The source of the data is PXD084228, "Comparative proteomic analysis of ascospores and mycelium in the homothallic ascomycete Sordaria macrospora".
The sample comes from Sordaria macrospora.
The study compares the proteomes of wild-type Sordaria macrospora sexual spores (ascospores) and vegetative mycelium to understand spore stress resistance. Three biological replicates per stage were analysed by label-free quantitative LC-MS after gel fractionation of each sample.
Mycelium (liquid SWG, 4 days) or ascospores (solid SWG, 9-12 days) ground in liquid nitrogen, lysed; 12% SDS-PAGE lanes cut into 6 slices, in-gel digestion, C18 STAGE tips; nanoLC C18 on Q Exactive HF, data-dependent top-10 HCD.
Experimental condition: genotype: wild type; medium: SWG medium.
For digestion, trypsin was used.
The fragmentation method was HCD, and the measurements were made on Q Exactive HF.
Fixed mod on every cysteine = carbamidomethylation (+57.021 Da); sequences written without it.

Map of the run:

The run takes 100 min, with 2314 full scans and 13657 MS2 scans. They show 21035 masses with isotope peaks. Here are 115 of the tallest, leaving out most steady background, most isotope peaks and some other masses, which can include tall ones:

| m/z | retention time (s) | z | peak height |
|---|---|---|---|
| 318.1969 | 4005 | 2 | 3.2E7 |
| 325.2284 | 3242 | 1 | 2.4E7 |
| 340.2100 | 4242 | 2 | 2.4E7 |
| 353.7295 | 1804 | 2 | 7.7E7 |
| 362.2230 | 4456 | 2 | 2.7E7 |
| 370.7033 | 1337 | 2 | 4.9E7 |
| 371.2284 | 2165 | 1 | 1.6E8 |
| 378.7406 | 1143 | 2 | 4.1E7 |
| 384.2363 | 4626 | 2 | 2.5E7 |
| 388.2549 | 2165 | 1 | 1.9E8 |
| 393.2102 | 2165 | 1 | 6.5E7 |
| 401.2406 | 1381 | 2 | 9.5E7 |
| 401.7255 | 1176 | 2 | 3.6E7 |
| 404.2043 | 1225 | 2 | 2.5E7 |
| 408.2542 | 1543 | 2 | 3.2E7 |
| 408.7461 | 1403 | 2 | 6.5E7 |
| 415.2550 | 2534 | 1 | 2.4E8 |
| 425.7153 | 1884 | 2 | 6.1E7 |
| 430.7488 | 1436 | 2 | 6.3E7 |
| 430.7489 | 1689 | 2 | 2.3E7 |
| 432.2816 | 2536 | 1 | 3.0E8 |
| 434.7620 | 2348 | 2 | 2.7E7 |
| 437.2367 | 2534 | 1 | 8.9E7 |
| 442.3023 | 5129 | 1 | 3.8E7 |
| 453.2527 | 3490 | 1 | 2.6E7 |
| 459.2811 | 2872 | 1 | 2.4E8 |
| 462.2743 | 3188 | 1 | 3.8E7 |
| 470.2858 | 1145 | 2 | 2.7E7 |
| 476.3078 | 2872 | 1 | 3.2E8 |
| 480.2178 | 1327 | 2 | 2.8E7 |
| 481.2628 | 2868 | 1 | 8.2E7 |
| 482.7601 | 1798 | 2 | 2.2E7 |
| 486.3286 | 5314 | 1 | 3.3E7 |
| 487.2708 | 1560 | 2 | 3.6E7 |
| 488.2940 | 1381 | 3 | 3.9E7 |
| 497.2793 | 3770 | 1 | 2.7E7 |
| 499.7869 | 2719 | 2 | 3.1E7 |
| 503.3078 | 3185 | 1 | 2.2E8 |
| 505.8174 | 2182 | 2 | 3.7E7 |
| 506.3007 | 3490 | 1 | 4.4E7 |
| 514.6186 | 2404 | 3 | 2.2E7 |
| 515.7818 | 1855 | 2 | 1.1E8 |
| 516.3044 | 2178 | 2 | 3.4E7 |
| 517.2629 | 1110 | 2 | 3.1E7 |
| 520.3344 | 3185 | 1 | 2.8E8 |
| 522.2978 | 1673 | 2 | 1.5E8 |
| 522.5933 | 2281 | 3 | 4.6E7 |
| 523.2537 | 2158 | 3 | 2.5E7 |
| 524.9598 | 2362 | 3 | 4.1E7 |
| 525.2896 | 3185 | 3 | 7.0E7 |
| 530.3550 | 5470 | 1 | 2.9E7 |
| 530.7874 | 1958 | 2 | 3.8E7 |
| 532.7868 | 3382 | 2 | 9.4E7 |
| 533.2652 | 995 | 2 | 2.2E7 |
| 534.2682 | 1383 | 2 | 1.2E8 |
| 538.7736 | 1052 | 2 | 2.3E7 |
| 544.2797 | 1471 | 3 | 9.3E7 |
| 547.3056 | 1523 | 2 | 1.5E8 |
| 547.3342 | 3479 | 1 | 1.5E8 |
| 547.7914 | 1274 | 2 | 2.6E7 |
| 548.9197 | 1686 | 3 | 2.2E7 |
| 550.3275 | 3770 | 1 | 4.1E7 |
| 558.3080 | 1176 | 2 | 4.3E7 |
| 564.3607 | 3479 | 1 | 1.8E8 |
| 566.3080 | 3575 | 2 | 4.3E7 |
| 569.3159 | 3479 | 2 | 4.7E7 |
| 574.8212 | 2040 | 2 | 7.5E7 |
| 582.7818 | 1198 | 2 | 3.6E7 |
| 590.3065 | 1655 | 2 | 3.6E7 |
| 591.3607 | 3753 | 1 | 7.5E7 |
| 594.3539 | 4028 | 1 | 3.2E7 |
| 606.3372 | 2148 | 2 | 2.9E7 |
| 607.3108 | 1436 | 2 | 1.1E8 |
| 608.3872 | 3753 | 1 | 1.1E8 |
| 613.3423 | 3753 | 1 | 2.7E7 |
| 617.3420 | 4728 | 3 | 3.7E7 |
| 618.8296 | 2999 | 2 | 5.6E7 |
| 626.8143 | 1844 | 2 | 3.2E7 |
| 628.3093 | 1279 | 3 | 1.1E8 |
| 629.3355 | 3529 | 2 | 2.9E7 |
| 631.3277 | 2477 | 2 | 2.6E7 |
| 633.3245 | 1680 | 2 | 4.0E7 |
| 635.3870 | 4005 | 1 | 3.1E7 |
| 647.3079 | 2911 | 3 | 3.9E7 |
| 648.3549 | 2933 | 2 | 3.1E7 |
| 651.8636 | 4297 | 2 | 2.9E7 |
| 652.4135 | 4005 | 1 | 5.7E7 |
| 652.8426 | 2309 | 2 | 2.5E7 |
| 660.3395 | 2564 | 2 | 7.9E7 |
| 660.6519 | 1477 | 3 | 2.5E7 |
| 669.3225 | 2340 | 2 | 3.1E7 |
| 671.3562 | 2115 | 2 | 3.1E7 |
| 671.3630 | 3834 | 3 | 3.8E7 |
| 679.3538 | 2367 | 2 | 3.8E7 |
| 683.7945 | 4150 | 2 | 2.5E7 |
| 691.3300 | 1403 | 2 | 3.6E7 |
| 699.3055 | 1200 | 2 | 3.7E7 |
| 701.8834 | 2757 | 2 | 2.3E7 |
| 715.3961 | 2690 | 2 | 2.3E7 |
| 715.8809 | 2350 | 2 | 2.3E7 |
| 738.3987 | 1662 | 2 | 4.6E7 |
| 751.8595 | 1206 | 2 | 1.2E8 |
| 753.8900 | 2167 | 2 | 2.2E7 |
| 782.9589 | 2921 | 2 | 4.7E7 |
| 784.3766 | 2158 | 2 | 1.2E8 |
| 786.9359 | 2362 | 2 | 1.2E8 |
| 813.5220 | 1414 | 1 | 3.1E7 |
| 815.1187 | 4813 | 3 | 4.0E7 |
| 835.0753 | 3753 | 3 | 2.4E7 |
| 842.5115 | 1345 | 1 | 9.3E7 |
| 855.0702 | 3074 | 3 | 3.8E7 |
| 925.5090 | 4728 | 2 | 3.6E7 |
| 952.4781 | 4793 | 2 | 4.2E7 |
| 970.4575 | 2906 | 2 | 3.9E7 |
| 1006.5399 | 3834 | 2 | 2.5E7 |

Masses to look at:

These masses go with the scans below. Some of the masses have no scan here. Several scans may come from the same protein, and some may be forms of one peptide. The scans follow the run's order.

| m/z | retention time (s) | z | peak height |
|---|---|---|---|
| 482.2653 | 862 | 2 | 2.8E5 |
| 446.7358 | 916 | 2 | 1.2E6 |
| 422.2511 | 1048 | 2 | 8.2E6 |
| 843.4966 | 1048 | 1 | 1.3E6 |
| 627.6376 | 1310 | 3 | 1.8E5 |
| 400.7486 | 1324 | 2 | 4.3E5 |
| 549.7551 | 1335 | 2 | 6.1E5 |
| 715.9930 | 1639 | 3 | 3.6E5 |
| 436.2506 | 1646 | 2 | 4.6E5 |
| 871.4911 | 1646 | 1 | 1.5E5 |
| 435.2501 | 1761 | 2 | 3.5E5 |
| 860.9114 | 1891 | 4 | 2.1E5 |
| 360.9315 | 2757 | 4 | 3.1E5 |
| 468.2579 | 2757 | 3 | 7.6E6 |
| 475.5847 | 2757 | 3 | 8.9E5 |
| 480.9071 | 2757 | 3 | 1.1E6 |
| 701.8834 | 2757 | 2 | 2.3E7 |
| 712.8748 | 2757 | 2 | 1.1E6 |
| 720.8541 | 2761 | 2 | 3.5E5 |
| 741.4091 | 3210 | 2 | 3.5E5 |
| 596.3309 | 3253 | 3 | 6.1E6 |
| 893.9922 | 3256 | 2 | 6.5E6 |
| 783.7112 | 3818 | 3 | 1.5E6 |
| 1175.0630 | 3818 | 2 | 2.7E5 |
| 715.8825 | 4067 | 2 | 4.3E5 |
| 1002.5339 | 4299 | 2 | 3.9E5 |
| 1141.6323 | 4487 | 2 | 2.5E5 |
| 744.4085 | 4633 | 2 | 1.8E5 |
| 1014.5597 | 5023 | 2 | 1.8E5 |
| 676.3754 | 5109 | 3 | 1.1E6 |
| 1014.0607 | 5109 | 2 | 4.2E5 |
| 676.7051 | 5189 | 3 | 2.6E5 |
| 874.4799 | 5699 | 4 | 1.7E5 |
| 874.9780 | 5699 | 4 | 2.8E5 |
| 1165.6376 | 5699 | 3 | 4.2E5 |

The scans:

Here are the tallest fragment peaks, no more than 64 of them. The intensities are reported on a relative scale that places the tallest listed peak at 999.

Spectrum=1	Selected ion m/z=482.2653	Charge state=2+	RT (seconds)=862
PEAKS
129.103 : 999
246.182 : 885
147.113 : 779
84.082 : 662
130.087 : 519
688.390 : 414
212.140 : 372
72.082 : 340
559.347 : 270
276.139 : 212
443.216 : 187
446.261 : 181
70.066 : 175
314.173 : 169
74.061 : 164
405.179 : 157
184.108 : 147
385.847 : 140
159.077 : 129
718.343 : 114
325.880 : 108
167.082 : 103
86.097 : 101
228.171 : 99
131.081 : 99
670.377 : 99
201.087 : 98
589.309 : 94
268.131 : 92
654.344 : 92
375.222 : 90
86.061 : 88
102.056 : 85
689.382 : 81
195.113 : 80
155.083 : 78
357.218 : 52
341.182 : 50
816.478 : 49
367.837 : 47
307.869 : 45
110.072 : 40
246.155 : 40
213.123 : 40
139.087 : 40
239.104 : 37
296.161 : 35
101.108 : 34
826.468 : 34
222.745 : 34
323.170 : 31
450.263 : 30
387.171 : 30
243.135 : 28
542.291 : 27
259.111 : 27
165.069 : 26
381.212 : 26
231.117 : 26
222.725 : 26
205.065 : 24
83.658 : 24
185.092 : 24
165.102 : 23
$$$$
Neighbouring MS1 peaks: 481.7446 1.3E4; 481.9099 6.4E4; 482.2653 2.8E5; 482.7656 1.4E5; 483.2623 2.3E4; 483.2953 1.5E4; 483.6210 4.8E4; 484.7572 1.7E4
Interpretation: M[+15.9949]KEIAEVK
Certainty: very strong, 99%
Interpreted peaks:
- 129.103: y1-H2O
- 246.182: y2
- 147.113: y1
- 84.082: imm K-NH3
- 130.087: y1-NH3
- 688.390: y6
- 212.140: b2-CH4SO
- 72.082: imm V
- 559.347: y5
- 276.139: b2
- 443.216: internal EIAE
- 446.261: y4
- 314.173: internal EIA
- 405.179: b3
- 718.343: b6
- 86.097: imm L/I
- 228.171: y2-H2O
- 670.377: y6-H2O
- 201.087: internal AE
- 589.309: b5
- 654.344: b6-CH4SO
- 375.222: y3
- 102.056: imm E
- 357.218: y3-H2O
- 341.182: b3-CH4SO
- 816.478: y7
- 296.161: internal EIA-H2O
- 101.108: imm K
- 450.263: parent-CH4SO 2+
- 387.171: b3-H2O
- 243.135: internal EI
- 259.111: b2-NH3

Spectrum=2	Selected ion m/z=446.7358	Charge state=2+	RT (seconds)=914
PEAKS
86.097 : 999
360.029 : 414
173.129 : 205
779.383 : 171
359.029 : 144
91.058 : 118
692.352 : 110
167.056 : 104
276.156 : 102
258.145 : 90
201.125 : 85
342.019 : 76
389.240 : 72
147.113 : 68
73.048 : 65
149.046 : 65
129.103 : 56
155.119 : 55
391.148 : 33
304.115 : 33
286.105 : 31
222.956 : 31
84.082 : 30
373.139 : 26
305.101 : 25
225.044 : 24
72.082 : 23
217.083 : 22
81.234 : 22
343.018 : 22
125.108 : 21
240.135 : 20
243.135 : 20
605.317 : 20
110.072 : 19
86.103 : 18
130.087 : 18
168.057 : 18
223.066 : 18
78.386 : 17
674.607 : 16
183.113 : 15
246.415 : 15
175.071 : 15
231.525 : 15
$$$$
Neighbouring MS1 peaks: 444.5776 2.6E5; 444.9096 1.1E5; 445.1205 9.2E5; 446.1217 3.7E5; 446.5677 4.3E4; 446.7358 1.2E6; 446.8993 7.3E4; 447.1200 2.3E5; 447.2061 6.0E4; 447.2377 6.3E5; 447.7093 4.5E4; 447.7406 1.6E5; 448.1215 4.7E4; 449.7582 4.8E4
Interpretation: LSSSEIEK
Certainty: very strong, 99%
Interpreted peaks:
- 86.097: imm L/I
- 173.129: a2
- 779.383: y7
- 692.352: y6
- 276.156: y2
- 258.145: y2-H2O
- 201.125: b2
- 389.240: y3
- 147.113: y1
- 129.103: y1-H2O
- 391.148: internal SSSE
- 304.115: internal SSE
- 286.105: internal SSE-H2O
- 84.082: imm K-NH3
- 217.083: internal SE
- 243.135: internal EI
- 605.317: y5
- 130.087: y1-NH3
- 183.113: b2-H2O
- 175.071: internal SS

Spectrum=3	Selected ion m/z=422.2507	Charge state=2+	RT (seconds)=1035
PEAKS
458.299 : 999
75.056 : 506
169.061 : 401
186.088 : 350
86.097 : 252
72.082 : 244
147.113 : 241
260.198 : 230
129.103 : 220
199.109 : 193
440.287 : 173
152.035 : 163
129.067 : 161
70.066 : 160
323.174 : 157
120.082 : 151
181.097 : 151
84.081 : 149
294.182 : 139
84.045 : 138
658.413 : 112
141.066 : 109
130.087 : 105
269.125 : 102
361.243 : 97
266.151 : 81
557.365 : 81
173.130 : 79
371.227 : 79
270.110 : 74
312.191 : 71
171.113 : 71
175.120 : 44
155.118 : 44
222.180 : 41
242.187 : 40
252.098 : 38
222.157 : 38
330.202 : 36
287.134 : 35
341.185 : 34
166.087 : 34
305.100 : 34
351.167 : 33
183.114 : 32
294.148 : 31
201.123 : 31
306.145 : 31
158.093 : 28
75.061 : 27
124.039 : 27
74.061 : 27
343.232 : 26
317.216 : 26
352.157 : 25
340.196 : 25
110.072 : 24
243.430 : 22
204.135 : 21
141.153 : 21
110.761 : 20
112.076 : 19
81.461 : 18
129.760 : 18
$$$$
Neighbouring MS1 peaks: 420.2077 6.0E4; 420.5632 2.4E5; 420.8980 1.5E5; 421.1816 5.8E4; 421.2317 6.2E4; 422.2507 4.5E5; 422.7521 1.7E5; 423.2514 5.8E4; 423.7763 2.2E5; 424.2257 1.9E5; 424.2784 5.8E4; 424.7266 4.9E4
Interpretation: GQTVPTIK
Certainty: very strong, 99%
Interpreted peaks:
- 458.299: y4
- 169.061: b2-NH3
- 186.088: b2
- 86.097: imm L/I
- 72.082: imm V
- 147.113: y1
- 260.198: y2
- 129.103: y1-H2O
- 199.109: internal PT
- 440.287: y4-H2O
- 70.066: imm P
- 181.097: internal PT-H2O
- 84.081: imm K-NH3
- 294.182: internal PTI-H2O
- 84.045: imm Q-NH3
- 658.413: y6
- 130.087: y1-NH3
- 269.125: b3-H2O
- 361.243: y3
- 557.365: y5
- 173.130: internal TV-CO
- 270.110: b3-NH3
- 312.191: internal PTI
- 171.113: internal PT-CO
- 242.187: y2-H2O
- 287.134: b3
- 183.114: internal TV-H2O
- 201.123: internal TV
- 158.093: a2
- 74.061: imm T
- 343.232: y3-H2O

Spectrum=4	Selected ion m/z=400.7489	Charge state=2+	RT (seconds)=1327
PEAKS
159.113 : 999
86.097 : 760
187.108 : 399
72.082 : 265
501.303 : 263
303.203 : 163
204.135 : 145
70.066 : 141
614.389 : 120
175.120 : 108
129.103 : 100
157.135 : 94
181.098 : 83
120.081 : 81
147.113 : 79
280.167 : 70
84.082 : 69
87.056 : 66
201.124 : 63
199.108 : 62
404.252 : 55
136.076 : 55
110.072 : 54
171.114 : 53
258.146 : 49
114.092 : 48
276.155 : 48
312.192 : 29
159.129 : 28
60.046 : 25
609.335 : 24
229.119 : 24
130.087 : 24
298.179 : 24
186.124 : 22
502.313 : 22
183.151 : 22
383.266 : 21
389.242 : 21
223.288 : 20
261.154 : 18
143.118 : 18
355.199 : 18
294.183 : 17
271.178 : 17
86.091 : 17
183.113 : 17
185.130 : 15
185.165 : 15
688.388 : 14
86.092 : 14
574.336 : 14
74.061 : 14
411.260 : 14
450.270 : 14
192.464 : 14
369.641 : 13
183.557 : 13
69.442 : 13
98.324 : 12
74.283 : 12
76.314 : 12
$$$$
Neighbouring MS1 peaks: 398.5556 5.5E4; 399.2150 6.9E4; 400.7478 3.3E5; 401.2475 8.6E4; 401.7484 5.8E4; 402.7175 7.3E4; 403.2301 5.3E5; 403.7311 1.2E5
Interpretation: SVLPTVGK
Certainty: very strong, 99%
Interpreted peaks:
- 159.113: a2
- 86.097: imm L/I
- 187.108: b2
- 72.082: imm V
- 501.303: y5
- 303.203: y3
- 204.135: y2
- 70.066: imm P
- 614.389: y6
- 129.103: y1-H2O
- 181.098: internal PT-H2O
- 147.113: y1
- 280.167: internal PTV-H2O
- 84.082: imm K-NH3
- 201.124: internal TV
- 199.108: internal PT
- 404.252: y4
- 171.114: internal PT-CO
- 258.146: internal TVG
- 312.192: internal LPT
- 60.046: a1
- 130.087: y1-NH3
- 298.179: internal PTV
- 186.124: y2-H2O
- 355.199: internal PTVG
- 294.183: internal LPT-H2O
- 183.113: internal TV-H2O
- 74.061: imm T
- 411.260: internal VLPT

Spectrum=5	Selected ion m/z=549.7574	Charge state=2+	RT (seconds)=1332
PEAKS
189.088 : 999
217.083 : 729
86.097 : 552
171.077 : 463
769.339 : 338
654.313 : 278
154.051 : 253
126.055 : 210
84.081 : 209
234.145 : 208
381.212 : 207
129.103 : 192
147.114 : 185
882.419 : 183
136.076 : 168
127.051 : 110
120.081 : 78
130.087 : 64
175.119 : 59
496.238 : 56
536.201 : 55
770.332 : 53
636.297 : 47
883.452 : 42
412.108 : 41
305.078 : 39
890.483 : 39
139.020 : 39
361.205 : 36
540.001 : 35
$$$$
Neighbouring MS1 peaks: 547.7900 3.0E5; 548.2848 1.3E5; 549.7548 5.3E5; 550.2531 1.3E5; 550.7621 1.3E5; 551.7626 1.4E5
Interpretation: SELDGTDFSK
Certainty: strong, 90%
Interpreted peaks:
- 189.088: a2
- 217.083: b2
- 86.097: imm L/I
- 769.339: y7
- 654.313: y6
- 84.081: imm K-NH3
- 234.145: y2
- 381.212: y3
- 129.103: y1-H2O
- 147.114: y1
- 882.419: y8
- 120.081: imm F
- 130.087: y1-NH3
- 496.238: y4
- 636.297: y6-H2O

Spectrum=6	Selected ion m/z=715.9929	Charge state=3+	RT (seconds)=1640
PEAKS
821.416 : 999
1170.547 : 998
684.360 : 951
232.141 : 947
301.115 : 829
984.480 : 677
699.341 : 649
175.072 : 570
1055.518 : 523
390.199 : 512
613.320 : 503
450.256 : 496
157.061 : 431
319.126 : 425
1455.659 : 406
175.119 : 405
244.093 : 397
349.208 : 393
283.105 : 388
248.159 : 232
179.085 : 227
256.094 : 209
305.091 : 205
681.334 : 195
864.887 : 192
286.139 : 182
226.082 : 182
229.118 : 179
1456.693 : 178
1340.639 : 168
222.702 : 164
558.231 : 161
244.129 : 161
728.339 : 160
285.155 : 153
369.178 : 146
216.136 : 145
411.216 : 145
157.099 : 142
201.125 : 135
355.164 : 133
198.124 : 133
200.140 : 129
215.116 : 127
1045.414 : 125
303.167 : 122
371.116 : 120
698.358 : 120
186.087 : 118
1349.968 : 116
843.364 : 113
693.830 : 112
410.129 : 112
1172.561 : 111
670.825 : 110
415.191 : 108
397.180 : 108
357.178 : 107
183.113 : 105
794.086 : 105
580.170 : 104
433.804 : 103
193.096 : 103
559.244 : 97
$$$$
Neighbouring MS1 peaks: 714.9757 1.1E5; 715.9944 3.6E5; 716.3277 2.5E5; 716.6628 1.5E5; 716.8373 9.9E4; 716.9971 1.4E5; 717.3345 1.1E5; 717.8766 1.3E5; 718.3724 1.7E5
Interpretation: SSSGVGSEN[+0.9840]GIDAYHAYTTTK
Certainty: strong, 90%
Interpreted peaks:
- 821.416: y7
- 1170.547: y10
- 684.360: y6
- 301.115: b4-H2O
- 984.480: y8
- 175.072: b2
- 1055.518: y9
- 613.320: y5
- 450.256: y4
- 157.061: b2-H2O
- 319.126: b4
- 1455.659: y13
- 244.093: b3-H2O
- 349.208: y3
- 248.159: y2
- 864.887: y16 2+
- 286.139: internal N[+0.9840]GI
- 229.118: internal ID
- 1340.639: y12
- 244.129: internal SGV
- 728.339: y13 2+
- 411.216: y7 2+
- 157.099: internal GV
- 201.125: internal ID-CO
- 670.825: y12 2+
- 357.178: internal GIDA

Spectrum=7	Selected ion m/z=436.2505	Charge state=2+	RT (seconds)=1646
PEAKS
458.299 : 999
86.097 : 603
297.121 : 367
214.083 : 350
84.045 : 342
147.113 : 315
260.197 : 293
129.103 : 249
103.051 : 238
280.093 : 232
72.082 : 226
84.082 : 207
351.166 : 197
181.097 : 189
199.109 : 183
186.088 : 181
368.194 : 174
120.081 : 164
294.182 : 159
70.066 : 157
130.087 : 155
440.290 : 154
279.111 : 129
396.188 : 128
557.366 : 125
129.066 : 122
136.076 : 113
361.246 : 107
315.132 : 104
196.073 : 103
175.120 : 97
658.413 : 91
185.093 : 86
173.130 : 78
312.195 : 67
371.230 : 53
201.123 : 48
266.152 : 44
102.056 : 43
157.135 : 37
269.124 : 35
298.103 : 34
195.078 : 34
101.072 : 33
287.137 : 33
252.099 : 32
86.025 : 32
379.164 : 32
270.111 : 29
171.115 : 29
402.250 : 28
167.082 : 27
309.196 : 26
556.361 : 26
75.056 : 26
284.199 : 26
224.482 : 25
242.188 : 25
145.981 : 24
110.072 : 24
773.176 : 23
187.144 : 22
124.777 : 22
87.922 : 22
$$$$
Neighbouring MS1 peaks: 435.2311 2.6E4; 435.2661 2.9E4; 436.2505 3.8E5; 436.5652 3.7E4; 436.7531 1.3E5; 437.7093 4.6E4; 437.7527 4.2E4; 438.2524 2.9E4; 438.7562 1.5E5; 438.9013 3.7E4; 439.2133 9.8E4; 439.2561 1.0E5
Compared with scan 3, this peptide measures about 28.00 Da heavier. The peaks in common include that scan's y1, y2, y3, y4, y5 and y6. Shifted by that mass: that scan's b2 to 214.083, b3 to 315.132.
Interpretation: [+27.9949]-GQTVPTIK
Certainty: strong, 90%
Interpreted peaks:
- 458.299: y4
- 86.097: imm L/I
- 297.121: b3-H2O
- 214.083: b2
- 84.045: imm Q-NH3
- 147.113: y1
- 260.197: y2
- 129.103: y1-H2O
- 72.082: imm V
- 84.082: imm K-NH3
- 181.097: internal PT-H2O
- 199.109: internal PT
- 186.088: a2
- 294.182: internal PTI-H2O
- 70.066: imm P
- 130.087: y1-NH3
- 440.290: y4-H2O
- 396.188: b4-H2O
- 557.366: y5
- 361.246: y3
- 315.132: b3
- 196.073: b2-H2O
- 658.413: y6
- 173.130: internal TV-CO
- 312.195: internal PTI
- 201.123: internal TV
- 298.103: b3-NH3
- 101.072: imm Q
- 287.137: a3
- 86.025: b1
- 171.115: internal PT-CO
- 242.188: y2-H2O

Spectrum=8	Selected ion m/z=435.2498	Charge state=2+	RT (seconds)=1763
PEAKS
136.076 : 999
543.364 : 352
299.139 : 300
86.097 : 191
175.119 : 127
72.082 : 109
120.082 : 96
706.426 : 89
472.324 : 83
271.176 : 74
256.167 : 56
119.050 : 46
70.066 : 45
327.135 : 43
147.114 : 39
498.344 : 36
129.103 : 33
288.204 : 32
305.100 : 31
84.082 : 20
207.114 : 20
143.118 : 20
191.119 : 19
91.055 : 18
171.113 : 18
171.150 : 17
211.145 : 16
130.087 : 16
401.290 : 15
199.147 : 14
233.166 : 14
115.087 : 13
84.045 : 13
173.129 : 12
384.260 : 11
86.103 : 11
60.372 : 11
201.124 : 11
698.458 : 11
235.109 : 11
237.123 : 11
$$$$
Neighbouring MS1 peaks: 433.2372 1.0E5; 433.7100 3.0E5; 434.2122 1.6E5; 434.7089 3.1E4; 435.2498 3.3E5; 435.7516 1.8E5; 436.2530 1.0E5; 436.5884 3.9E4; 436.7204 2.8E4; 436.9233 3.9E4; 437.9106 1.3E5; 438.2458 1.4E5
Interpretation: YYAALLR
Certainty: very strong, 99%
Interpreted peaks:
- 136.076: imm Y
- 543.364: y5
- 299.139: a2
- 86.097: imm L/I
- 175.119: y1
- 706.426: y6
- 472.324: y4
- 271.176: y2-NH3
- 256.167: internal AAL
- 327.135: b2
- 288.204: y2
- 207.114: internal YA-CO
- 401.290: y3
- 384.260: y3-NH3
- 235.109: internal YA

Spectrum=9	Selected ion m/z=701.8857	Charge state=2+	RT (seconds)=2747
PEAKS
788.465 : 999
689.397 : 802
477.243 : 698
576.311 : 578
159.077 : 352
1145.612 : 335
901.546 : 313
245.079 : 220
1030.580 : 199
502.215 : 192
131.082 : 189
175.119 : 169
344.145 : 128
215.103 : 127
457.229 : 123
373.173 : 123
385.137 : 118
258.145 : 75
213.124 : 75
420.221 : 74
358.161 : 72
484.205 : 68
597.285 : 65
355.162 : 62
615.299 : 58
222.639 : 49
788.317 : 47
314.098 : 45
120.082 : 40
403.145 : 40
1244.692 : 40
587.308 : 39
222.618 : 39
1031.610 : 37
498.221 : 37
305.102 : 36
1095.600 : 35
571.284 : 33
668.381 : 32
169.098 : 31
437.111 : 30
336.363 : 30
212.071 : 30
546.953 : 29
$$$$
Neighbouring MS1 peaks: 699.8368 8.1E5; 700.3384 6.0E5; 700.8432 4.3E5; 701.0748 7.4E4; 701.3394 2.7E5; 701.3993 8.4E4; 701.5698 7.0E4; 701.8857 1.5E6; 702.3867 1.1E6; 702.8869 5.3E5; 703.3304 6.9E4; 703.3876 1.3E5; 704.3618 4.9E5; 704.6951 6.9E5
Interpretation: SAVDEIVLVGGSTR
Certainty: very strong, 99%
Interpreted peaks:
- 788.465: y8
- 689.397: y7
- 477.243: y5
- 576.311: y6
- 159.077: b2
- 1145.612: y11
- 901.546: y9
- 245.079: internal DE
- 1030.580: y10
- 502.215: b5
- 131.082: a2
- 175.119: y1
- 344.145: internal VDE
- 215.103: internal VD
- 457.229: internal VDEI
- 373.173: b4
- 258.145: b3
- 420.221: y4
- 358.161: internal DEI
- 484.205: b5-H2O
- 597.285: b6-H2O
- 355.162: b4-H2O
- 615.299: b6
- 1244.692: y12
- 587.308: a6

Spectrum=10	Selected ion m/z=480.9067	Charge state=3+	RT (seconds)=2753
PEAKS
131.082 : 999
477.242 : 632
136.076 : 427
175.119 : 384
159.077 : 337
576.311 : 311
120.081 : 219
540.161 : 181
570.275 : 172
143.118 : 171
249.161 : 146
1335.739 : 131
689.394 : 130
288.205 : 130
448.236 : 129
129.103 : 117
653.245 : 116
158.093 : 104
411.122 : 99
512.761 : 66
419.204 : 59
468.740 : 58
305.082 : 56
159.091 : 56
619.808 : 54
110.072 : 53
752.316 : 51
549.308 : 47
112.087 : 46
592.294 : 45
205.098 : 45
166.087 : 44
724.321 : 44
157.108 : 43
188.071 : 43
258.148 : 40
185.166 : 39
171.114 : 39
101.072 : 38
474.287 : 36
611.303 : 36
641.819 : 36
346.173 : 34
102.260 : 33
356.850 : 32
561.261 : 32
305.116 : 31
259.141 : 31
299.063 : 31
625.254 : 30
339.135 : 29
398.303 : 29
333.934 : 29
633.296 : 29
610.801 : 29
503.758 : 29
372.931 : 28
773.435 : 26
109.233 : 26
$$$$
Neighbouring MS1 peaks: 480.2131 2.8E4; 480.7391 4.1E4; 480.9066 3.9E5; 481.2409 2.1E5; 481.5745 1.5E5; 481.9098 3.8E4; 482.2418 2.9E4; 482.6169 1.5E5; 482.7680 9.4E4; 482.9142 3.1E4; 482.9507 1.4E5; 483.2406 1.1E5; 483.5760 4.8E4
Relative to scan 9, the neutral mass is about 37.94 Da heavier. Shared peaks include scan 9's b2, b3, y1, y5, y6 and y7. Moved by the same mass: that scan's b4 to 411.122, b5 to 540.161, b6 to 653.245.
Interpretation: SAVDEIVLVGGSTR plus a calcium ion in place of two protons (+37.947 Da), site not determined
Certainty: strong, 90%
Interpreted peaks:
- 131.082: a2
- 477.242: y5
- 175.119: y1
- 159.077: b2
- 576.311: y6
- 540.161: b5
- 143.118: internal AV-CO
- 689.394: y7
- 653.245: b6
- 158.093: y1-NH3
- 411.122: b4
- 752.316: b7
- 112.087: imm R-NH3
- 592.294: y11 2+
- 724.321: a7
- 157.108: y1-H2O
- 258.148: b3
- 171.114: internal AV
- 641.819: y12 2+
- 346.173: y3-NH3
- 259.141: y2-NH3
- 625.254: a6

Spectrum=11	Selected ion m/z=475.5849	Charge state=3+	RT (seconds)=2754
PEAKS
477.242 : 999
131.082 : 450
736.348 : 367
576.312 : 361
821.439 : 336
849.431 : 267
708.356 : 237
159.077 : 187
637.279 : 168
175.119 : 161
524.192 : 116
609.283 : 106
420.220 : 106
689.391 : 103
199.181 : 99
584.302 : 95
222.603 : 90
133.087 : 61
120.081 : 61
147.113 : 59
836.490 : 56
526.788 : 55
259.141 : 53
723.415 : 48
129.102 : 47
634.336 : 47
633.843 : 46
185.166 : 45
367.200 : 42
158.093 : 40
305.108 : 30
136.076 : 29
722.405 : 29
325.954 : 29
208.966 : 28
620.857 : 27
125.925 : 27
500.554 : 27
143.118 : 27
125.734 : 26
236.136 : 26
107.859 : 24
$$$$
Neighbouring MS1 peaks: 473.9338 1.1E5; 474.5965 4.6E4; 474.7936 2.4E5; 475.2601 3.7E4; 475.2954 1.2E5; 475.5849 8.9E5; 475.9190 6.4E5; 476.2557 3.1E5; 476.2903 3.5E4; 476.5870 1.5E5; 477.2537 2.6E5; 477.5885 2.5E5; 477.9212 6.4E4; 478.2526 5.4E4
Against scan 9, this peptide measures about 21.98 Da heavier. Recurring here: that scan's b2, y1, y4, y5, y6 and y7. Shifted by that mass: that scan's b5 to 524.192, b6 to 637.279.
Interpretation: SAVDEIVLVGGSTR, carrying a sodium ion in place of a proton (+21.982 Da) at an undetermined site
Certainty: strong, 90%
Interpreted peaks:
- 477.242: y5
- 131.082: a2
- 736.348: b7
- 576.312: y6
- 821.439: a8
- 849.431: b8
- 708.356: a7
- 159.077: b2
- 637.279: b6
- 175.119: y1
- 524.192: b5
- 609.283: a6
- 420.220: y4
- 689.391: y7
- 584.302: y11 2+
- 526.788: y10 2+
- 259.141: y2-NH3
- 633.843: y12 2+
- 158.093: y1-NH3

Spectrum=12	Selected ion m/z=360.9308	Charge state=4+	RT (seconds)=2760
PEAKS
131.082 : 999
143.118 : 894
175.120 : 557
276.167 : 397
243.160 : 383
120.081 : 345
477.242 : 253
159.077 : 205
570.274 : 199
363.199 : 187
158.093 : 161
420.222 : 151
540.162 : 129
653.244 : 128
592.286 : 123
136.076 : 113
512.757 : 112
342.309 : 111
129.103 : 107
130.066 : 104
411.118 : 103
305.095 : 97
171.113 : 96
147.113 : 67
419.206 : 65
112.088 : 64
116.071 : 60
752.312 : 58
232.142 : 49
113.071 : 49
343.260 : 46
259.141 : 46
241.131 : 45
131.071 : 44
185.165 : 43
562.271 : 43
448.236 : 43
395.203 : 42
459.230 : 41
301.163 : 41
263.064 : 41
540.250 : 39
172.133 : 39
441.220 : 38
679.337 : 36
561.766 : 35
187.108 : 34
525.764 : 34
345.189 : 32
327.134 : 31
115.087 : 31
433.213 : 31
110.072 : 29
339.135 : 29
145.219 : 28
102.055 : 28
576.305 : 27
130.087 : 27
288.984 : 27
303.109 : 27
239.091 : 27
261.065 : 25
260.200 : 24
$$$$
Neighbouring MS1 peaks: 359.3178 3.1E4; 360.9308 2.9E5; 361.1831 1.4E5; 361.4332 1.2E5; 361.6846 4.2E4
Same neutral mass as scan 10, at another charge and at about the same time. Shared peaks include that scan's b4, b5, b6, b7, y1, y5, y6 and y11 2+.
Interpretation: SAVDEIVLVGGSTR + a calcium ion in place of two protons (+37.947 Da) (site open)
Certainty: strong, 90%
Interpreted peaks:
- 131.082: a2
- 143.118: internal AV-CO
- 175.120: y1
- 276.167: y2
- 477.242: y5
- 159.077: b2
- 363.199: y3
- 158.093: y1-NH3
- 420.222: y4
- 540.162: b5
- 653.244: b6
- 592.286: y11 2+
- 411.118: b4
- 171.113: internal AV
- 112.088: imm R-NH3
- 752.312: b7
- 259.141: y2-NH3
- 459.230: y5-H2O
- 345.189: y3-H2O
- 102.055: imm E
- 576.305: y6

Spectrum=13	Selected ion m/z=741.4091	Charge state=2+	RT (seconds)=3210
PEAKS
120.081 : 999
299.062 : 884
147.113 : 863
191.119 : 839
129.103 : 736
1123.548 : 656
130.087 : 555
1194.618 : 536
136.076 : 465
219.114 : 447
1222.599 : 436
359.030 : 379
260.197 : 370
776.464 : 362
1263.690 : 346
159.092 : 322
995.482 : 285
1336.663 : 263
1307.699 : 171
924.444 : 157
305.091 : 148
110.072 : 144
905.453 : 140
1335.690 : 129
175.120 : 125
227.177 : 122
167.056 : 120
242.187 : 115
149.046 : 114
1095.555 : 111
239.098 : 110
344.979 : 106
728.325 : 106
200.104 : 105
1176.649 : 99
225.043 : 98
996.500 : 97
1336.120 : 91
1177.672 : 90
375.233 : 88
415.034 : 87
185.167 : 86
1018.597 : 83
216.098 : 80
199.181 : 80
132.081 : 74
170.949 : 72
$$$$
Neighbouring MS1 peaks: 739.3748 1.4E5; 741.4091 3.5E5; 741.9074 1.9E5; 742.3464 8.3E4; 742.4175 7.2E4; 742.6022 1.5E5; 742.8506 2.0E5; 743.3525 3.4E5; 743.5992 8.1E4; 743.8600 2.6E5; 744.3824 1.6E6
Interpretation: AFSGTLEPVAQVLK with a sodium ion in place of a proton (+21.982 Da); the site is not settled
Certainty: strong, 90%
Interpreted peaks:
- 120.081: imm F
- 147.113: y1
- 191.119: a2
- 129.103: y1-H2O
- 1123.548: b11
- 130.087: y1-NH3
- 1194.618: a12
- 219.114: b2
- 1222.599: b12
- 260.197: y2
- 1263.690: y12
- 995.482: b10
- 1307.699: a13
- 924.444: b9
- 1335.690: b13
- 242.187: y2-H2O
- 728.325: b7
- 200.104: internal AQ
- 1176.649: y11
- 1018.597: y9

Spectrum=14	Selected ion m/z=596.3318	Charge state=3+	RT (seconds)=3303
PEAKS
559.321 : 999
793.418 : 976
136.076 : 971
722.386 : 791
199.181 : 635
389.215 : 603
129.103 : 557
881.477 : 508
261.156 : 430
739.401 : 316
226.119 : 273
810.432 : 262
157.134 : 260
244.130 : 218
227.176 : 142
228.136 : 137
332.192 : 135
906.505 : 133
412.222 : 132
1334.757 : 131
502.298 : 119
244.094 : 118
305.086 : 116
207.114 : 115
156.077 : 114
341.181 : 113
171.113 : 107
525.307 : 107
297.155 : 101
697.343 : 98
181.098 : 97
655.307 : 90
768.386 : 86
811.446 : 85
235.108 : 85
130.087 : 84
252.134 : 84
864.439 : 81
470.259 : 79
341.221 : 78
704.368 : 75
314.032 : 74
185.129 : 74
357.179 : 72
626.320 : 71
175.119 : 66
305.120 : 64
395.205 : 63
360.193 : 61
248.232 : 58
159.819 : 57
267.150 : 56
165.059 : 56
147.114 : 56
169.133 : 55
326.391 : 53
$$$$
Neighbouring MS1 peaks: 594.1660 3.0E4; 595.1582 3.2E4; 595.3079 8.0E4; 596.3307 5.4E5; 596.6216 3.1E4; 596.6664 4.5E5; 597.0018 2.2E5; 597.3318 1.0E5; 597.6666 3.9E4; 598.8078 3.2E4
Interpretation: IINEPTAAAIAYGLGANK
Certainty: very strong, 99%
Interpreted peaks:
- 559.321: y6
- 793.418: y8
- 136.076: imm Y
- 722.386: y7
- 199.181: a2
- 389.215: y4
- 129.103: y1-H2O
- 881.477: b9
- 261.156: y2
- 739.401: b7
- 810.432: b8
- 157.134: internal AI-CO
- 244.130: y2-NH3
- 227.176: b2
- 228.136: internal IN
- 332.192: y3
- 906.505: y9
- 412.222: internal PTAAA
- 502.298: y5
- 244.094: internal NE
- 207.114: internal AY-CO
- 341.181: internal PTAA
- 171.113: internal GL
- 525.307: internal PTAAAI
- 235.108: internal AY
- 130.087: y1-NH3
- 864.439: b9-NH3
- 470.259: b4
- 341.221: b3
- 185.129: internal AI
- 357.179: internal INE
- 147.114: y1

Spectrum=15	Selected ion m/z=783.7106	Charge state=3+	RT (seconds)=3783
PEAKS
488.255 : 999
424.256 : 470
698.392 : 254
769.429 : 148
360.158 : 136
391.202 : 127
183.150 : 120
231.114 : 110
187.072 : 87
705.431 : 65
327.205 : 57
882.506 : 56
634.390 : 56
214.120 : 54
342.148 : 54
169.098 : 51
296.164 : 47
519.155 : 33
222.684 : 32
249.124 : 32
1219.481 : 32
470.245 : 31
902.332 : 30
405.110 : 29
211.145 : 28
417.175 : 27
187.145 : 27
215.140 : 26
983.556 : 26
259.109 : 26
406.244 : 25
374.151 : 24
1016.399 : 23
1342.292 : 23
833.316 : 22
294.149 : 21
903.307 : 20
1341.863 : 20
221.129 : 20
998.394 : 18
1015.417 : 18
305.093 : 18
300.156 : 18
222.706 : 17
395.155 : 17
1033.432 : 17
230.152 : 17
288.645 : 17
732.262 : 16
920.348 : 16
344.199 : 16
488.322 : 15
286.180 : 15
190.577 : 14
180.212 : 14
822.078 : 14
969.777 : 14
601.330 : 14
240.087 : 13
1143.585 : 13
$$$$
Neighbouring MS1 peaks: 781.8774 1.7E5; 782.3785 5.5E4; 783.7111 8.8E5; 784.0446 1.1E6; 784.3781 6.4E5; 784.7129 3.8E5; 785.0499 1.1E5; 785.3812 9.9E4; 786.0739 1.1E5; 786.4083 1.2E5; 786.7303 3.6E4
Interpretation: VNCEDNTSLGEFTLAPIPPM[+15.9949]K
Certainty: very strong, 99%
Interpreted peaks:
- 488.255: y4
- 424.256: y4-CH4SO
- 698.392: y6
- 769.429: y7
- 391.202: y3
- 183.150: internal PI-CO
- 231.114: internal FT-H2O
- 187.072: internal GE
- 705.431: y7-CH4SO
- 327.205: y3-CH4SO
- 882.506: y8
- 634.390: y6-CH4SO
- 214.120: b2
- 342.148: internal PPM[+15.9949]
- 169.098: internal AP
- 519.155: internal NCED
- 249.124: internal FT
- 1219.481: b11
- 470.245: y4-H2O
- 902.332: b8-H2O
- 405.110: internal CED
- 211.145: internal PI
- 187.145: internal TL-CO
- 215.140: internal TL
- 983.556: y9
- 374.151: b3
- 1016.399: b9-NH3
- 833.316: b7
- 294.149: y2
- 903.307: b8-NH3
- 221.129: internal FT-CO
- 1015.417: b9-H2O
- 300.156: internal LGE
- 1033.432: b9
- 230.152: y2-CH4SO
- 732.262: b6
- 920.348: b8
- 601.330: y5

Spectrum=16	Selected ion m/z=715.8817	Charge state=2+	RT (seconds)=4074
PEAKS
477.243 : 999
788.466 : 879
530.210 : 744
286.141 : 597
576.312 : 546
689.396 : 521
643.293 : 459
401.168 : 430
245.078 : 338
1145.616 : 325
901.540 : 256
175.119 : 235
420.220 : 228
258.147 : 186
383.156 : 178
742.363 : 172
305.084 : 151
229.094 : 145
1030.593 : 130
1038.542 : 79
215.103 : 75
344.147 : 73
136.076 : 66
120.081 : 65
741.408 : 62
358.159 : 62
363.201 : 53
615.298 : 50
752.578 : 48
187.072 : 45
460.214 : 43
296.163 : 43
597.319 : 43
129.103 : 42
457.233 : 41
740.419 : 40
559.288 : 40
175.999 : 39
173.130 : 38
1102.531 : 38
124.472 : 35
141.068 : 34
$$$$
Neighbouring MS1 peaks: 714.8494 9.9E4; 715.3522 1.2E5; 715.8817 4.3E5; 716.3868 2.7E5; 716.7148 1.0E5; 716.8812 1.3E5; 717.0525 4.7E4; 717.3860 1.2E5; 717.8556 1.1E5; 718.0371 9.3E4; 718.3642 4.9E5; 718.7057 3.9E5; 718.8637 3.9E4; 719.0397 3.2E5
Relative to scan 9, this peptide measures about 27.99 Da heavier. The peaks in common include that scan's y4, y5, y6, y7, y8, y9, y10 and y11. Shifted by that mass: scan 9's b2 to 187.072, b3 to 286.141, b4 to 401.168, b5 to 530.210, b6 to 643.293.
Interpretation: [+27.9949]-SAVDEIVLVGGSTR
Certainty: strong, 90%
Interpreted peaks:
- 477.243: y5
- 788.466: y8
- 530.210: b5
- 286.141: b3
- 576.312: y6
- 689.396: y7
- 643.293: b6
- 401.168: b4
- 245.078: internal DE
- 1145.616: y11
- 901.540: y9
- 175.119: y1
- 420.220: y4
- 258.147: a3
- 383.156: b4-H2O
- 742.363: b7
- 1030.593: y10
- 215.103: internal VD
- 344.147: internal VDE
- 358.159: internal DEI
- 363.201: y3
- 615.298: a6
- 187.072: b2
- 460.214: y5-NH3
- 457.233: internal VDEI
- 559.288: y6-NH3

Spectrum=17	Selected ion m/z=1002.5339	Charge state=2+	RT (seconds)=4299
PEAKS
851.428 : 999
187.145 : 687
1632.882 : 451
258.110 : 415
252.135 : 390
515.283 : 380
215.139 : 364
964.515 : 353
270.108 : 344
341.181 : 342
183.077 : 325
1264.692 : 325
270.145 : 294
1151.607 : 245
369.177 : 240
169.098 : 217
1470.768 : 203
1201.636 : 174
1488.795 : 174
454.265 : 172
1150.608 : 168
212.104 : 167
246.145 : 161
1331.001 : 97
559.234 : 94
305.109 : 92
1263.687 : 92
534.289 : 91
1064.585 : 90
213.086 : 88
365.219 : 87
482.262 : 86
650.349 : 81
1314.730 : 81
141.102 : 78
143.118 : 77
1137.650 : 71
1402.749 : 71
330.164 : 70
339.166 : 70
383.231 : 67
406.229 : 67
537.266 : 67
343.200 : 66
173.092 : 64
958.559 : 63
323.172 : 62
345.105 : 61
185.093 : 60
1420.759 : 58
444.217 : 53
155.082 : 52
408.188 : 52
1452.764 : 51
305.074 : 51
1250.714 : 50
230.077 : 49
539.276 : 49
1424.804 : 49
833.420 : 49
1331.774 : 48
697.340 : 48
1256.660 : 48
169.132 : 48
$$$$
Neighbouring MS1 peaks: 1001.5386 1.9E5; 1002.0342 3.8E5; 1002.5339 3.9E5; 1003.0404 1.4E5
Interpretation: EAGLPDGVLSVLPGYGATTGK picked at isotope +2
Certainty: strong, 90%
Interpreted peaks:
- 851.428: y9
- 258.110: b3
- 964.515: y10
- 270.108: internal PDG
- 183.077: b2-H2O
- 1264.692: y13 isotope
- 1151.607: y12 isotope
- 369.177: internal PDGV
- 1150.608: y12
- 1263.687: y13
- 534.289: y6
- 482.262: internal PDGVL
- 1402.749: y15-NH3
- 406.229: y4
- 173.092: a2
- 833.420: y9-H2O
- 697.340: y7

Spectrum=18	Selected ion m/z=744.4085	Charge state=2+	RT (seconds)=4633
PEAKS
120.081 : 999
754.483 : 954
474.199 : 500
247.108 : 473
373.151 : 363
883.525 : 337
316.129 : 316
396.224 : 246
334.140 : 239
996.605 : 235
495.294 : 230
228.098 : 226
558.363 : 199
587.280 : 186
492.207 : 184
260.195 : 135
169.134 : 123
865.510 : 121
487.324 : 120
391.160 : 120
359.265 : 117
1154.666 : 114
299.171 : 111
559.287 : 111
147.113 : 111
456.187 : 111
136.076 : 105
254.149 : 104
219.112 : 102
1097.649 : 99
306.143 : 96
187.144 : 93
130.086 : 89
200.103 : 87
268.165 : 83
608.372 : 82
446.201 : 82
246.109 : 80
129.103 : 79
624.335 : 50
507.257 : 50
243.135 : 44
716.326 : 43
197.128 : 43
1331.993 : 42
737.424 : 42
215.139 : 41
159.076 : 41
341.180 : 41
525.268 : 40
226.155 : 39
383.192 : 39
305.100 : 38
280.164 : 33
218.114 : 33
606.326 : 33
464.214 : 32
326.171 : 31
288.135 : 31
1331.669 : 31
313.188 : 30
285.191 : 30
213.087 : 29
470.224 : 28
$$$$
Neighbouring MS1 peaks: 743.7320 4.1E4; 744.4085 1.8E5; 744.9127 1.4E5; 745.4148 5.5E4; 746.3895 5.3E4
Interpretation: [+27.9949]-AFSGTLEPVAQVLK
Certainty: strong, 90%
Interpreted peaks:
- 120.081: imm F
- 754.483: y7
- 474.199: b5-H2O
- 247.108: b2
- 373.151: b4-H2O
- 883.525: y8
- 316.129: b3-H2O
- 396.224: internal PVAQ
- 334.140: b3
- 996.605: y9
- 495.294: internal PVAQV
- 228.098: internal SGT-H2O
- 558.363: y5
- 587.280: b6-H2O
- 492.207: b5
- 260.195: y2
- 169.134: internal PV-CO
- 865.510: y8-H2O
- 487.324: y4
- 391.160: b4
- 359.265: y3
- 1154.666: y11
- 299.171: internal VAQ
- 147.113: y1
- 219.112: a2
- 1097.649: y10
- 306.143: a3
- 187.144: internal TL-CO
- 130.086: y1-NH3
- 200.103: internal AQ
- 268.165: internal PVA
- 608.372: internal PVAQVL
- 246.109: internal SGT
- 129.103: y1-H2O
- 243.135: internal LE
- 716.326: b7-H2O
- 197.128: internal PV
- 215.139: internal TL
- 159.076: internal GT
- 464.214: a5
- 326.171: internal EPV

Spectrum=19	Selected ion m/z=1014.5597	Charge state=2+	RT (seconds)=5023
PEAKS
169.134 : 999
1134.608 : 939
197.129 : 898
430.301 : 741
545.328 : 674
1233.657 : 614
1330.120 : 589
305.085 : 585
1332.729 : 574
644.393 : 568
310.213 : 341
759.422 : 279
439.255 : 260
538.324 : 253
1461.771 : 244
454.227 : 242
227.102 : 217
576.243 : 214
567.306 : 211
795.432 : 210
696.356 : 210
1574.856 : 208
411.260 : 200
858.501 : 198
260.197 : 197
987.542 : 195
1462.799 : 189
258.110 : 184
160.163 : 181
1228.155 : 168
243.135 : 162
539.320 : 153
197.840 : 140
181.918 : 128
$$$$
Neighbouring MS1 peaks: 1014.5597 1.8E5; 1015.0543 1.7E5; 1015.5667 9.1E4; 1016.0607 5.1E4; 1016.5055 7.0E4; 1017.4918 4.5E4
Interpretation: AGEPVLEVVFEVDVN[+0.9840]GILK
Certainty: very strong, 99%
Interpreted peaks:
- 169.134: internal PV-CO
- 1134.608: y10
- 197.129: internal PV
- 430.301: y4
- 545.328: y5
- 1233.657: y11
- 1332.729: y12
- 644.393: y6
- 310.213: internal PVL
- 759.422: y7
- 439.255: internal EPVL
- 538.324: internal PVLEV
- 1461.771: y13
- 454.227: b5
- 227.102: internal EP
- 567.306: b6
- 795.432: b8
- 696.356: b7
- 1574.856: y14
- 858.501: y8
- 260.197: y2
- 987.542: y9
- 258.110: b3
- 243.135: internal LE
- 539.320: a6

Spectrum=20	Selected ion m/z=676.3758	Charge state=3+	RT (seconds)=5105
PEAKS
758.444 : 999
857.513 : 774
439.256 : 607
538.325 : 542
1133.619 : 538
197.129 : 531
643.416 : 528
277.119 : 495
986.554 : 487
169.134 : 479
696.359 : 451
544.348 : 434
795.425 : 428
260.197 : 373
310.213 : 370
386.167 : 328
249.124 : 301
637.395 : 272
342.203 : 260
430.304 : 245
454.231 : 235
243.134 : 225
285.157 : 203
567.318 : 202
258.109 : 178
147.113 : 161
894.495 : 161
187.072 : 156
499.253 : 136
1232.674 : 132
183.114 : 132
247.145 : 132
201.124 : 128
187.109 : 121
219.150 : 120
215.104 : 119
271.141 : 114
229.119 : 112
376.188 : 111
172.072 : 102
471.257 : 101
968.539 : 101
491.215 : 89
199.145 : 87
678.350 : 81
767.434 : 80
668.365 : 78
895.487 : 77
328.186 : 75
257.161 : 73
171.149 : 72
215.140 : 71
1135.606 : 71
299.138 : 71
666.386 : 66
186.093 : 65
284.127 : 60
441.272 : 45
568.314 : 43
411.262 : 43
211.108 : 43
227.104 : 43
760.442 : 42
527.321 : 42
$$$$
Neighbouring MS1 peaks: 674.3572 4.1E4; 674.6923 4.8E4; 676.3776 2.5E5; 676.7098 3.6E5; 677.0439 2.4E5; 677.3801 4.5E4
Relative to scan 19, this peptide measures about 1.00 Da lighter. Recurring here: scan 19's b3, b5, b6, b7, b8, y2 and y4. Moved by the same mass: scan 19's y8 to 857.513, y9 to 986.554, y10 to 1133.619.
Interpretation: AGEPVLEVVFEVDVNGILK
Certainty: very strong, 99%
Interpreted peaks:
- 758.444: y7
- 857.513: y8
- 439.256: internal EPVL
- 538.325: internal PVLEV
- 1133.619: y10
- 197.129: internal PV
- 643.416: y6
- 277.119: internal FE
- 986.554: y9
- 169.134: internal PV-CO
- 696.359: b7
- 544.348: y5
- 795.425: b8
- 260.197: y2
- 310.213: internal PVL
- 386.167: internal DVNG
- 249.124: internal FE-CO
- 637.395: internal PVLEVV
- 342.203: internal VLE
- 430.304: y4
- 454.231: b5
- 243.134: internal LE
- 285.157: internal NGI
- 567.318: b6
- 258.109: b3
- 147.113: y1
- 894.495: b9
- 187.072: internal GE
- 247.145: internal VF
- 201.124: internal EV-CO
- 187.109: internal VD-CO
- 219.150: internal VF-CO
- 215.104: internal VD
- 271.141: internal VNG
- 229.119: internal EV
- 376.188: internal VFE
- 172.072: internal NG
- 968.539: y9-H2O
- 491.215: internal FEVD
- 199.145: internal VV
- 678.350: b7-H2O
- 767.434: a8
- 668.365: a7
- 328.186: internal EVV
- 171.149: internal VV-CO
- 215.140: internal LE-CO
- 666.386: y12 2+
- 284.127: internal GEP
- 441.272: internal VLEV
- 211.108: internal EV-H2O
- 227.104: internal EP
- 527.321: y5-NH3

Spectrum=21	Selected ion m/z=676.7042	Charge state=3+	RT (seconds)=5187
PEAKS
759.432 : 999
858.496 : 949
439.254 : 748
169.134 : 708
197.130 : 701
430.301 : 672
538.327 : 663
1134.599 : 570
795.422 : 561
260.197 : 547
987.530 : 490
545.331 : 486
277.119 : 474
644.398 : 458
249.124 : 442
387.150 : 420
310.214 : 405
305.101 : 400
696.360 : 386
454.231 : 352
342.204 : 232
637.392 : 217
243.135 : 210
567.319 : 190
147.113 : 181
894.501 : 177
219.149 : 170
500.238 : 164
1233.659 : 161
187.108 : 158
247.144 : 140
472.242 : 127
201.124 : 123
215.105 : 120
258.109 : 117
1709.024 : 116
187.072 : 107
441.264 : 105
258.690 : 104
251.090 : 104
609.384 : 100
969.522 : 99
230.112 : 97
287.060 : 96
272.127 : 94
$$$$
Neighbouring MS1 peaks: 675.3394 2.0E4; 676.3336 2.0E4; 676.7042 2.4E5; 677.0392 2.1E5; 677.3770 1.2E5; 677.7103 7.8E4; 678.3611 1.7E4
The same neutral mass as scan 19, in a different charge state, but 3 min later. The peaks in common include that scan's y4, y5, y6, y7, y8, y9, y10 and y11.
Interpretation: AGEPVLEVVFEVDVN[+0.9840]GILK
Certainty: very strong, 99%
Interpreted peaks:
- 759.432: y7
- 858.496: y8
- 439.254: internal EPVL
- 169.134: internal PV-CO
- 197.130: internal PV
- 430.301: y4
- 538.327: internal PVLEV
- 1134.599: y10
- 795.422: b8
- 260.197: y2
- 987.530: y9
- 545.331: y5
- 277.119: internal FE
- 644.398: y6
- 249.124: internal FE-CO
- 387.150: internal DVN[+0.9840]G
- 310.214: internal PVL
- 696.360: b7
- 454.231: b5
- 342.204: internal VLE
- 637.392: internal PVLEVV
- 243.135: internal LE
- 567.319: b6
- 147.113: y1
- 894.501: b9
- 219.149: internal VF-CO
- 1233.659: y11
- 187.108: internal VD-CO
- 247.144: internal VF
- 215.105: internal VD
- 258.109: b3
- 187.072: internal GE
- 969.522: y9-H2O
- 230.112: a3
- 272.127: internal VN[+0.9840]G

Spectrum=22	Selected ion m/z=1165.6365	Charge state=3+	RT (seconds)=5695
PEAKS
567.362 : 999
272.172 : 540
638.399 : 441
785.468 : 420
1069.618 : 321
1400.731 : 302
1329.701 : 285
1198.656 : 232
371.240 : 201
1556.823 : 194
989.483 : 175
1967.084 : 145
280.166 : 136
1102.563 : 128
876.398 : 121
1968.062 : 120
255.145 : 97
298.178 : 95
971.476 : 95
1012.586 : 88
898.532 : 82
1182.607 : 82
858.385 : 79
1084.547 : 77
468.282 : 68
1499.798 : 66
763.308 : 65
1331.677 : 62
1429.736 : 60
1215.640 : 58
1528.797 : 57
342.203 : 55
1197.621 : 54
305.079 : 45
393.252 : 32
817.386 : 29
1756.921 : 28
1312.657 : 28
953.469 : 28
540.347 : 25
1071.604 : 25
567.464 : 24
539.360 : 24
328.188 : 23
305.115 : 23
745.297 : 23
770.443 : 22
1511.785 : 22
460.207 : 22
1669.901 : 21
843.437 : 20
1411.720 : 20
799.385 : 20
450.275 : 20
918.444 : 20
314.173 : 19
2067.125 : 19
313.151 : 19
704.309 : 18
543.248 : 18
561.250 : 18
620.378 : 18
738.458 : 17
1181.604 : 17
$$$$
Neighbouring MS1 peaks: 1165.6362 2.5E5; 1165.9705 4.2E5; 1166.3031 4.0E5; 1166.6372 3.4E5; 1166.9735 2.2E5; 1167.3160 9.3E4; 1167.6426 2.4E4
Interpretation: ATSAETSDLLLLDVVPLSLGVAMEGNIFAPVVPR
Certainty: very strong, 99%
Interpreted peaks:
- 567.362: y5
- 272.172: y2
- 638.399: y6
- 785.468: y7
- 1069.618: y10
- 1400.731: y13
- 1329.701: y12
- 1198.656: y11
- 371.240: y3
- 1556.823: y15
- 989.483: b10
- 1967.084: y19
- 280.166: internal PLS-H2O
- 1102.563: b11
- 876.398: b9
- 255.145: y2-NH3
- 298.178: internal PLS
- 971.476: b10-H2O
- 1012.586: y9
- 858.385: b9-H2O
- 1084.547: b11-H2O
- 468.282: internal PLSLG
- 1499.798: y14
- 763.308: b8
- 1429.736: b14
- 1215.640: b12
- 1528.797: b15
- 342.203: internal DLL
- 1197.621: b12-H2O
- 393.252: internal PVVP
- 1756.921: y17
- 1312.657: b13-H2O
- 328.188: internal LDV
- 745.297: b8-H2O
- 460.207: b5
- 1669.901: y16
- 1411.720: b14-H2O
- 314.173: internal DVV
- 313.151: b4-H2O
- 543.248: b6-H2O
- 561.250: b6

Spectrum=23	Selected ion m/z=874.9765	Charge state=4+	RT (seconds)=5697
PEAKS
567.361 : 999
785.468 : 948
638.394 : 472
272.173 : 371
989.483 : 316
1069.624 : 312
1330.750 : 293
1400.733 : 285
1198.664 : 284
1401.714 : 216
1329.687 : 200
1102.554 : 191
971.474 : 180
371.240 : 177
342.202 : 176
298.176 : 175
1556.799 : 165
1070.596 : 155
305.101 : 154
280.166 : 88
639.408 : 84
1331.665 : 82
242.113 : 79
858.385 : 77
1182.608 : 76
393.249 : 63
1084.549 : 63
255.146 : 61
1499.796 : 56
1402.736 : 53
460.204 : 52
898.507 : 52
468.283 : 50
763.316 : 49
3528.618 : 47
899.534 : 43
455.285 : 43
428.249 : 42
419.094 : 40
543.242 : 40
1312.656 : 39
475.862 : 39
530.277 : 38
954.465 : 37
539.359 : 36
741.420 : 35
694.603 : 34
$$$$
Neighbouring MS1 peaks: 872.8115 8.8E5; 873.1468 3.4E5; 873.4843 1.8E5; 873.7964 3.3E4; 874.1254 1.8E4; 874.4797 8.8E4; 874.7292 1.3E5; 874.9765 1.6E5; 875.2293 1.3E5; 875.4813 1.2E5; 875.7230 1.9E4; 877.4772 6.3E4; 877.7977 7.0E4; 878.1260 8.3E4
Interpretation: ATSAETSDLLLLDVVPLSLGVAMEGNIFAPVVPR picked at isotope +2
Certainty: strong, 90%
Interpreted peaks:
- 567.361: y5
- 785.468: y7
- 638.394: y6
- 272.173: y2
- 989.483: b10
- 1069.624: y10
- 1400.733: y13
- 1198.664: y11
- 1329.687: y12
- 1102.554: b11
- 971.474: b10-H2O
- 371.240: y3
- 342.202: internal DLL
- 298.176: internal PLS
- 1556.799: y15
- 280.166: internal PLS-H2O
- 242.113: b3-H2O
- 858.385: b9-H2O
- 393.249: internal PVVP
- 1084.549: b11-H2O
- 255.146: y2-NH3
- 1499.796: y14
- 460.204: b5
- 468.283: internal PLSLG
- 763.316: b8
- 455.285: internal DLLL
- 543.242: b6-H2O
- 1312.656: b13-H2O

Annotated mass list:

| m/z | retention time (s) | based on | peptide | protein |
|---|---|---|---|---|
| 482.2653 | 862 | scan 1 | M[+15.9949]KEIAEVK | non-chaperonin molecular chaperone ATPase (A0A8S8ZGD3) |
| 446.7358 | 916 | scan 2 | LSSSEIEK | non-chaperonin molecular chaperone ATPase (A0A8S8ZGD3) |
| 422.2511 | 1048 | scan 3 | GQTVPTIK | non-chaperonin molecular chaperone ATPase (A0A8S8ZGD3) |
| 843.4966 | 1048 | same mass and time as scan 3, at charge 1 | GQTVPTIK | non-chaperonin molecular chaperone ATPase (A0A8S8ZGD3) |
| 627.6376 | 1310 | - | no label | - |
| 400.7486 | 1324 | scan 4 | SVLPTVGK | aldehyde dehydrogenase (NAD(+)) (A0A8S8ZVP3) |
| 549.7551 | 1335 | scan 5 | SELDGTDFSK | aldehyde dehydrogenase (NAD(+)) (A0A8S8ZVP3) |
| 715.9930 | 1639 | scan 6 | SSSGVGSEN[+0.9840]GIDAYHAYTTTK | aldehyde dehydrogenase (NAD(+)) (A0A8S8ZVP3) |
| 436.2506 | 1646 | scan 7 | [+27.9949]-GQTVPTIK | non-chaperonin molecular chaperone ATPase (A0A8S8ZGD3) |
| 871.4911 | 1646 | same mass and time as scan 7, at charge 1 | [+27.9949]-GQTVPTIK | non-chaperonin molecular chaperone ATPase (A0A8S8ZGD3) |
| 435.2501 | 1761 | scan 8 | YYAALLR | aldehyde dehydrogenase (NAD(+)) (A0A8S8ZVP3) |
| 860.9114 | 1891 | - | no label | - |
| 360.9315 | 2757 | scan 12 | SAVDEIVLVGGSTR with a calcium ion in place of two protons (+37.947 Da) (unlocalised) | non-chaperonin molecular chaperone ATPase (A0A8S8ZGD3) |
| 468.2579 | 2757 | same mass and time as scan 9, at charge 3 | SAVDEIVLVGGSTR | non-chaperonin molecular chaperone ATPase (A0A8S8ZGD3) |
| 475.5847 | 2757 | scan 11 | SAVDEIVLVGGSTR + a sodium ion in place of a proton (+21.982 Da) (site open) | non-chaperonin molecular chaperone ATPase (A0A8S8ZGD3) |
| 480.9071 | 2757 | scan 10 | SAVDEIVLVGGSTR, carrying a calcium ion in place of two protons (+37.947 Da) at an undetermined site | non-chaperonin molecular chaperone ATPase (A0A8S8ZGD3) |
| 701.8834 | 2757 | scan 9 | SAVDEIVLVGGSTR | non-chaperonin molecular chaperone ATPase (A0A8S8ZGD3) |
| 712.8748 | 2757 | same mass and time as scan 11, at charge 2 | SAVDEIVLVGGSTR, carrying a sodium ion in place of a proton (+21.982 Da) at an undetermined site | non-chaperonin molecular chaperone ATPase (A0A8S8ZGD3) |
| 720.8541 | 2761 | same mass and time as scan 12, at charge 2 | SAVDEIVLVGGSTR with a calcium ion in place of two protons (+37.947 Da); the site is not settled | non-chaperonin molecular chaperone ATPase (A0A8S8ZGD3) |
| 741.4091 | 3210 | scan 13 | AFSGTLEPVAQVLK and a sodium ion in place of a proton (+21.982 Da), position not fixed by the fragments | non-chaperonin molecular chaperone ATPase (A0A8S8ZGD3) |
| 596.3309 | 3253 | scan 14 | IINEPTAAAIAYGLGANK | non-chaperonin molecular chaperone ATPase (A0A8S8ZGD3) |
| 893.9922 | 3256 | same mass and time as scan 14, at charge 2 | IINEPTAAAIAYGLGANK | non-chaperonin molecular chaperone ATPase (A0A8S8ZGD3) |
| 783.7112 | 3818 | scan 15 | VNCEDNTSLGEFTLAPIPPM[+15.9949]K | non-chaperonin molecular chaperone ATPase (A0A8S8ZGD3) |
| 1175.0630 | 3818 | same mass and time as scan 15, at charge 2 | VNCEDNTSLGEFTLAPIPPM[+15.9949]K | non-chaperonin molecular chaperone ATPase (A0A8S8ZGD3) |
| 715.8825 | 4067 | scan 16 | [+27.9949]-SAVDEIVLVGGSTR | non-chaperonin molecular chaperone ATPase (A0A8S8ZGD3) |
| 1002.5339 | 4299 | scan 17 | EAGLPDGVLSVLPGYGATTGK picked at isotope +2 | aldehyde dehydrogenase (NAD(+)) (A0A8S8ZVP3) |
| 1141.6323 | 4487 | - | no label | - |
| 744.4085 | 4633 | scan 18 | [+27.9949]-AFSGTLEPVAQVLK | non-chaperonin molecular chaperone ATPase (A0A8S8ZGD3) |
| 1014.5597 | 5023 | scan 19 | AGEPVLEVVFEVDVN[+0.9840]GILK | non-chaperonin molecular chaperone ATPase (A0A8S8ZGD3) |
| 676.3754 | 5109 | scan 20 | AGEPVLEVVFEVDVNGILK | non-chaperonin molecular chaperone ATPase (A0A8S8ZGD3) |
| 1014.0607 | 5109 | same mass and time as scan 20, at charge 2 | AGEPVLEVVFEVDVNGILK | non-chaperonin molecular chaperone ATPase (A0A8S8ZGD3) |
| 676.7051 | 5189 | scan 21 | AGEPVLEVVFEVDVN[+0.9840]GILK | non-chaperonin molecular chaperone ATPase (A0A8S8ZGD3) |
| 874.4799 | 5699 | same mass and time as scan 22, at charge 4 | ATSAETSDLLLLDVVPLSLGVAMEGNIFAPVVPR | non-chaperonin molecular chaperone ATPase (A0A8S8ZGD3) |
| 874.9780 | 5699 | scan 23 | ATSAETSDLLLLDVVPLSLGVAMEGNIFAPVVPR picked at isotope +2 | non-chaperonin molecular chaperone ATPase (A0A8S8ZGD3) |
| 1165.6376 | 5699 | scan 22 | ATSAETSDLLLLDVVPLSLGVAMEGNIFAPVVPR | non-chaperonin molecular chaperone ATPase (A0A8S8ZGD3) |

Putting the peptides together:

- Scans 1, 2, 3, 7, 9, 10, 11, 12, 13, 14, 15, 16, 18, 19, 20, 21, 22 and 23: 9 peptides of non-chaperonin molecular chaperone ATPase (SMACR_04972, A0A8S8ZGD3). These scans cover residues 198-205, 243-260, 398-411, 418-431, 473-514, 538-577 and 600-607 of its 699 residues.
- Scans 4, 5, 6, 8 and 17: 5 peptides of aldehyde dehydrogenase (NAD(+)) (SMACR_01396, A0A8S8ZVP3). These scans cover residues 113-119, 124-131, 192-212, 362-371 and 470-490 of its 518 residues.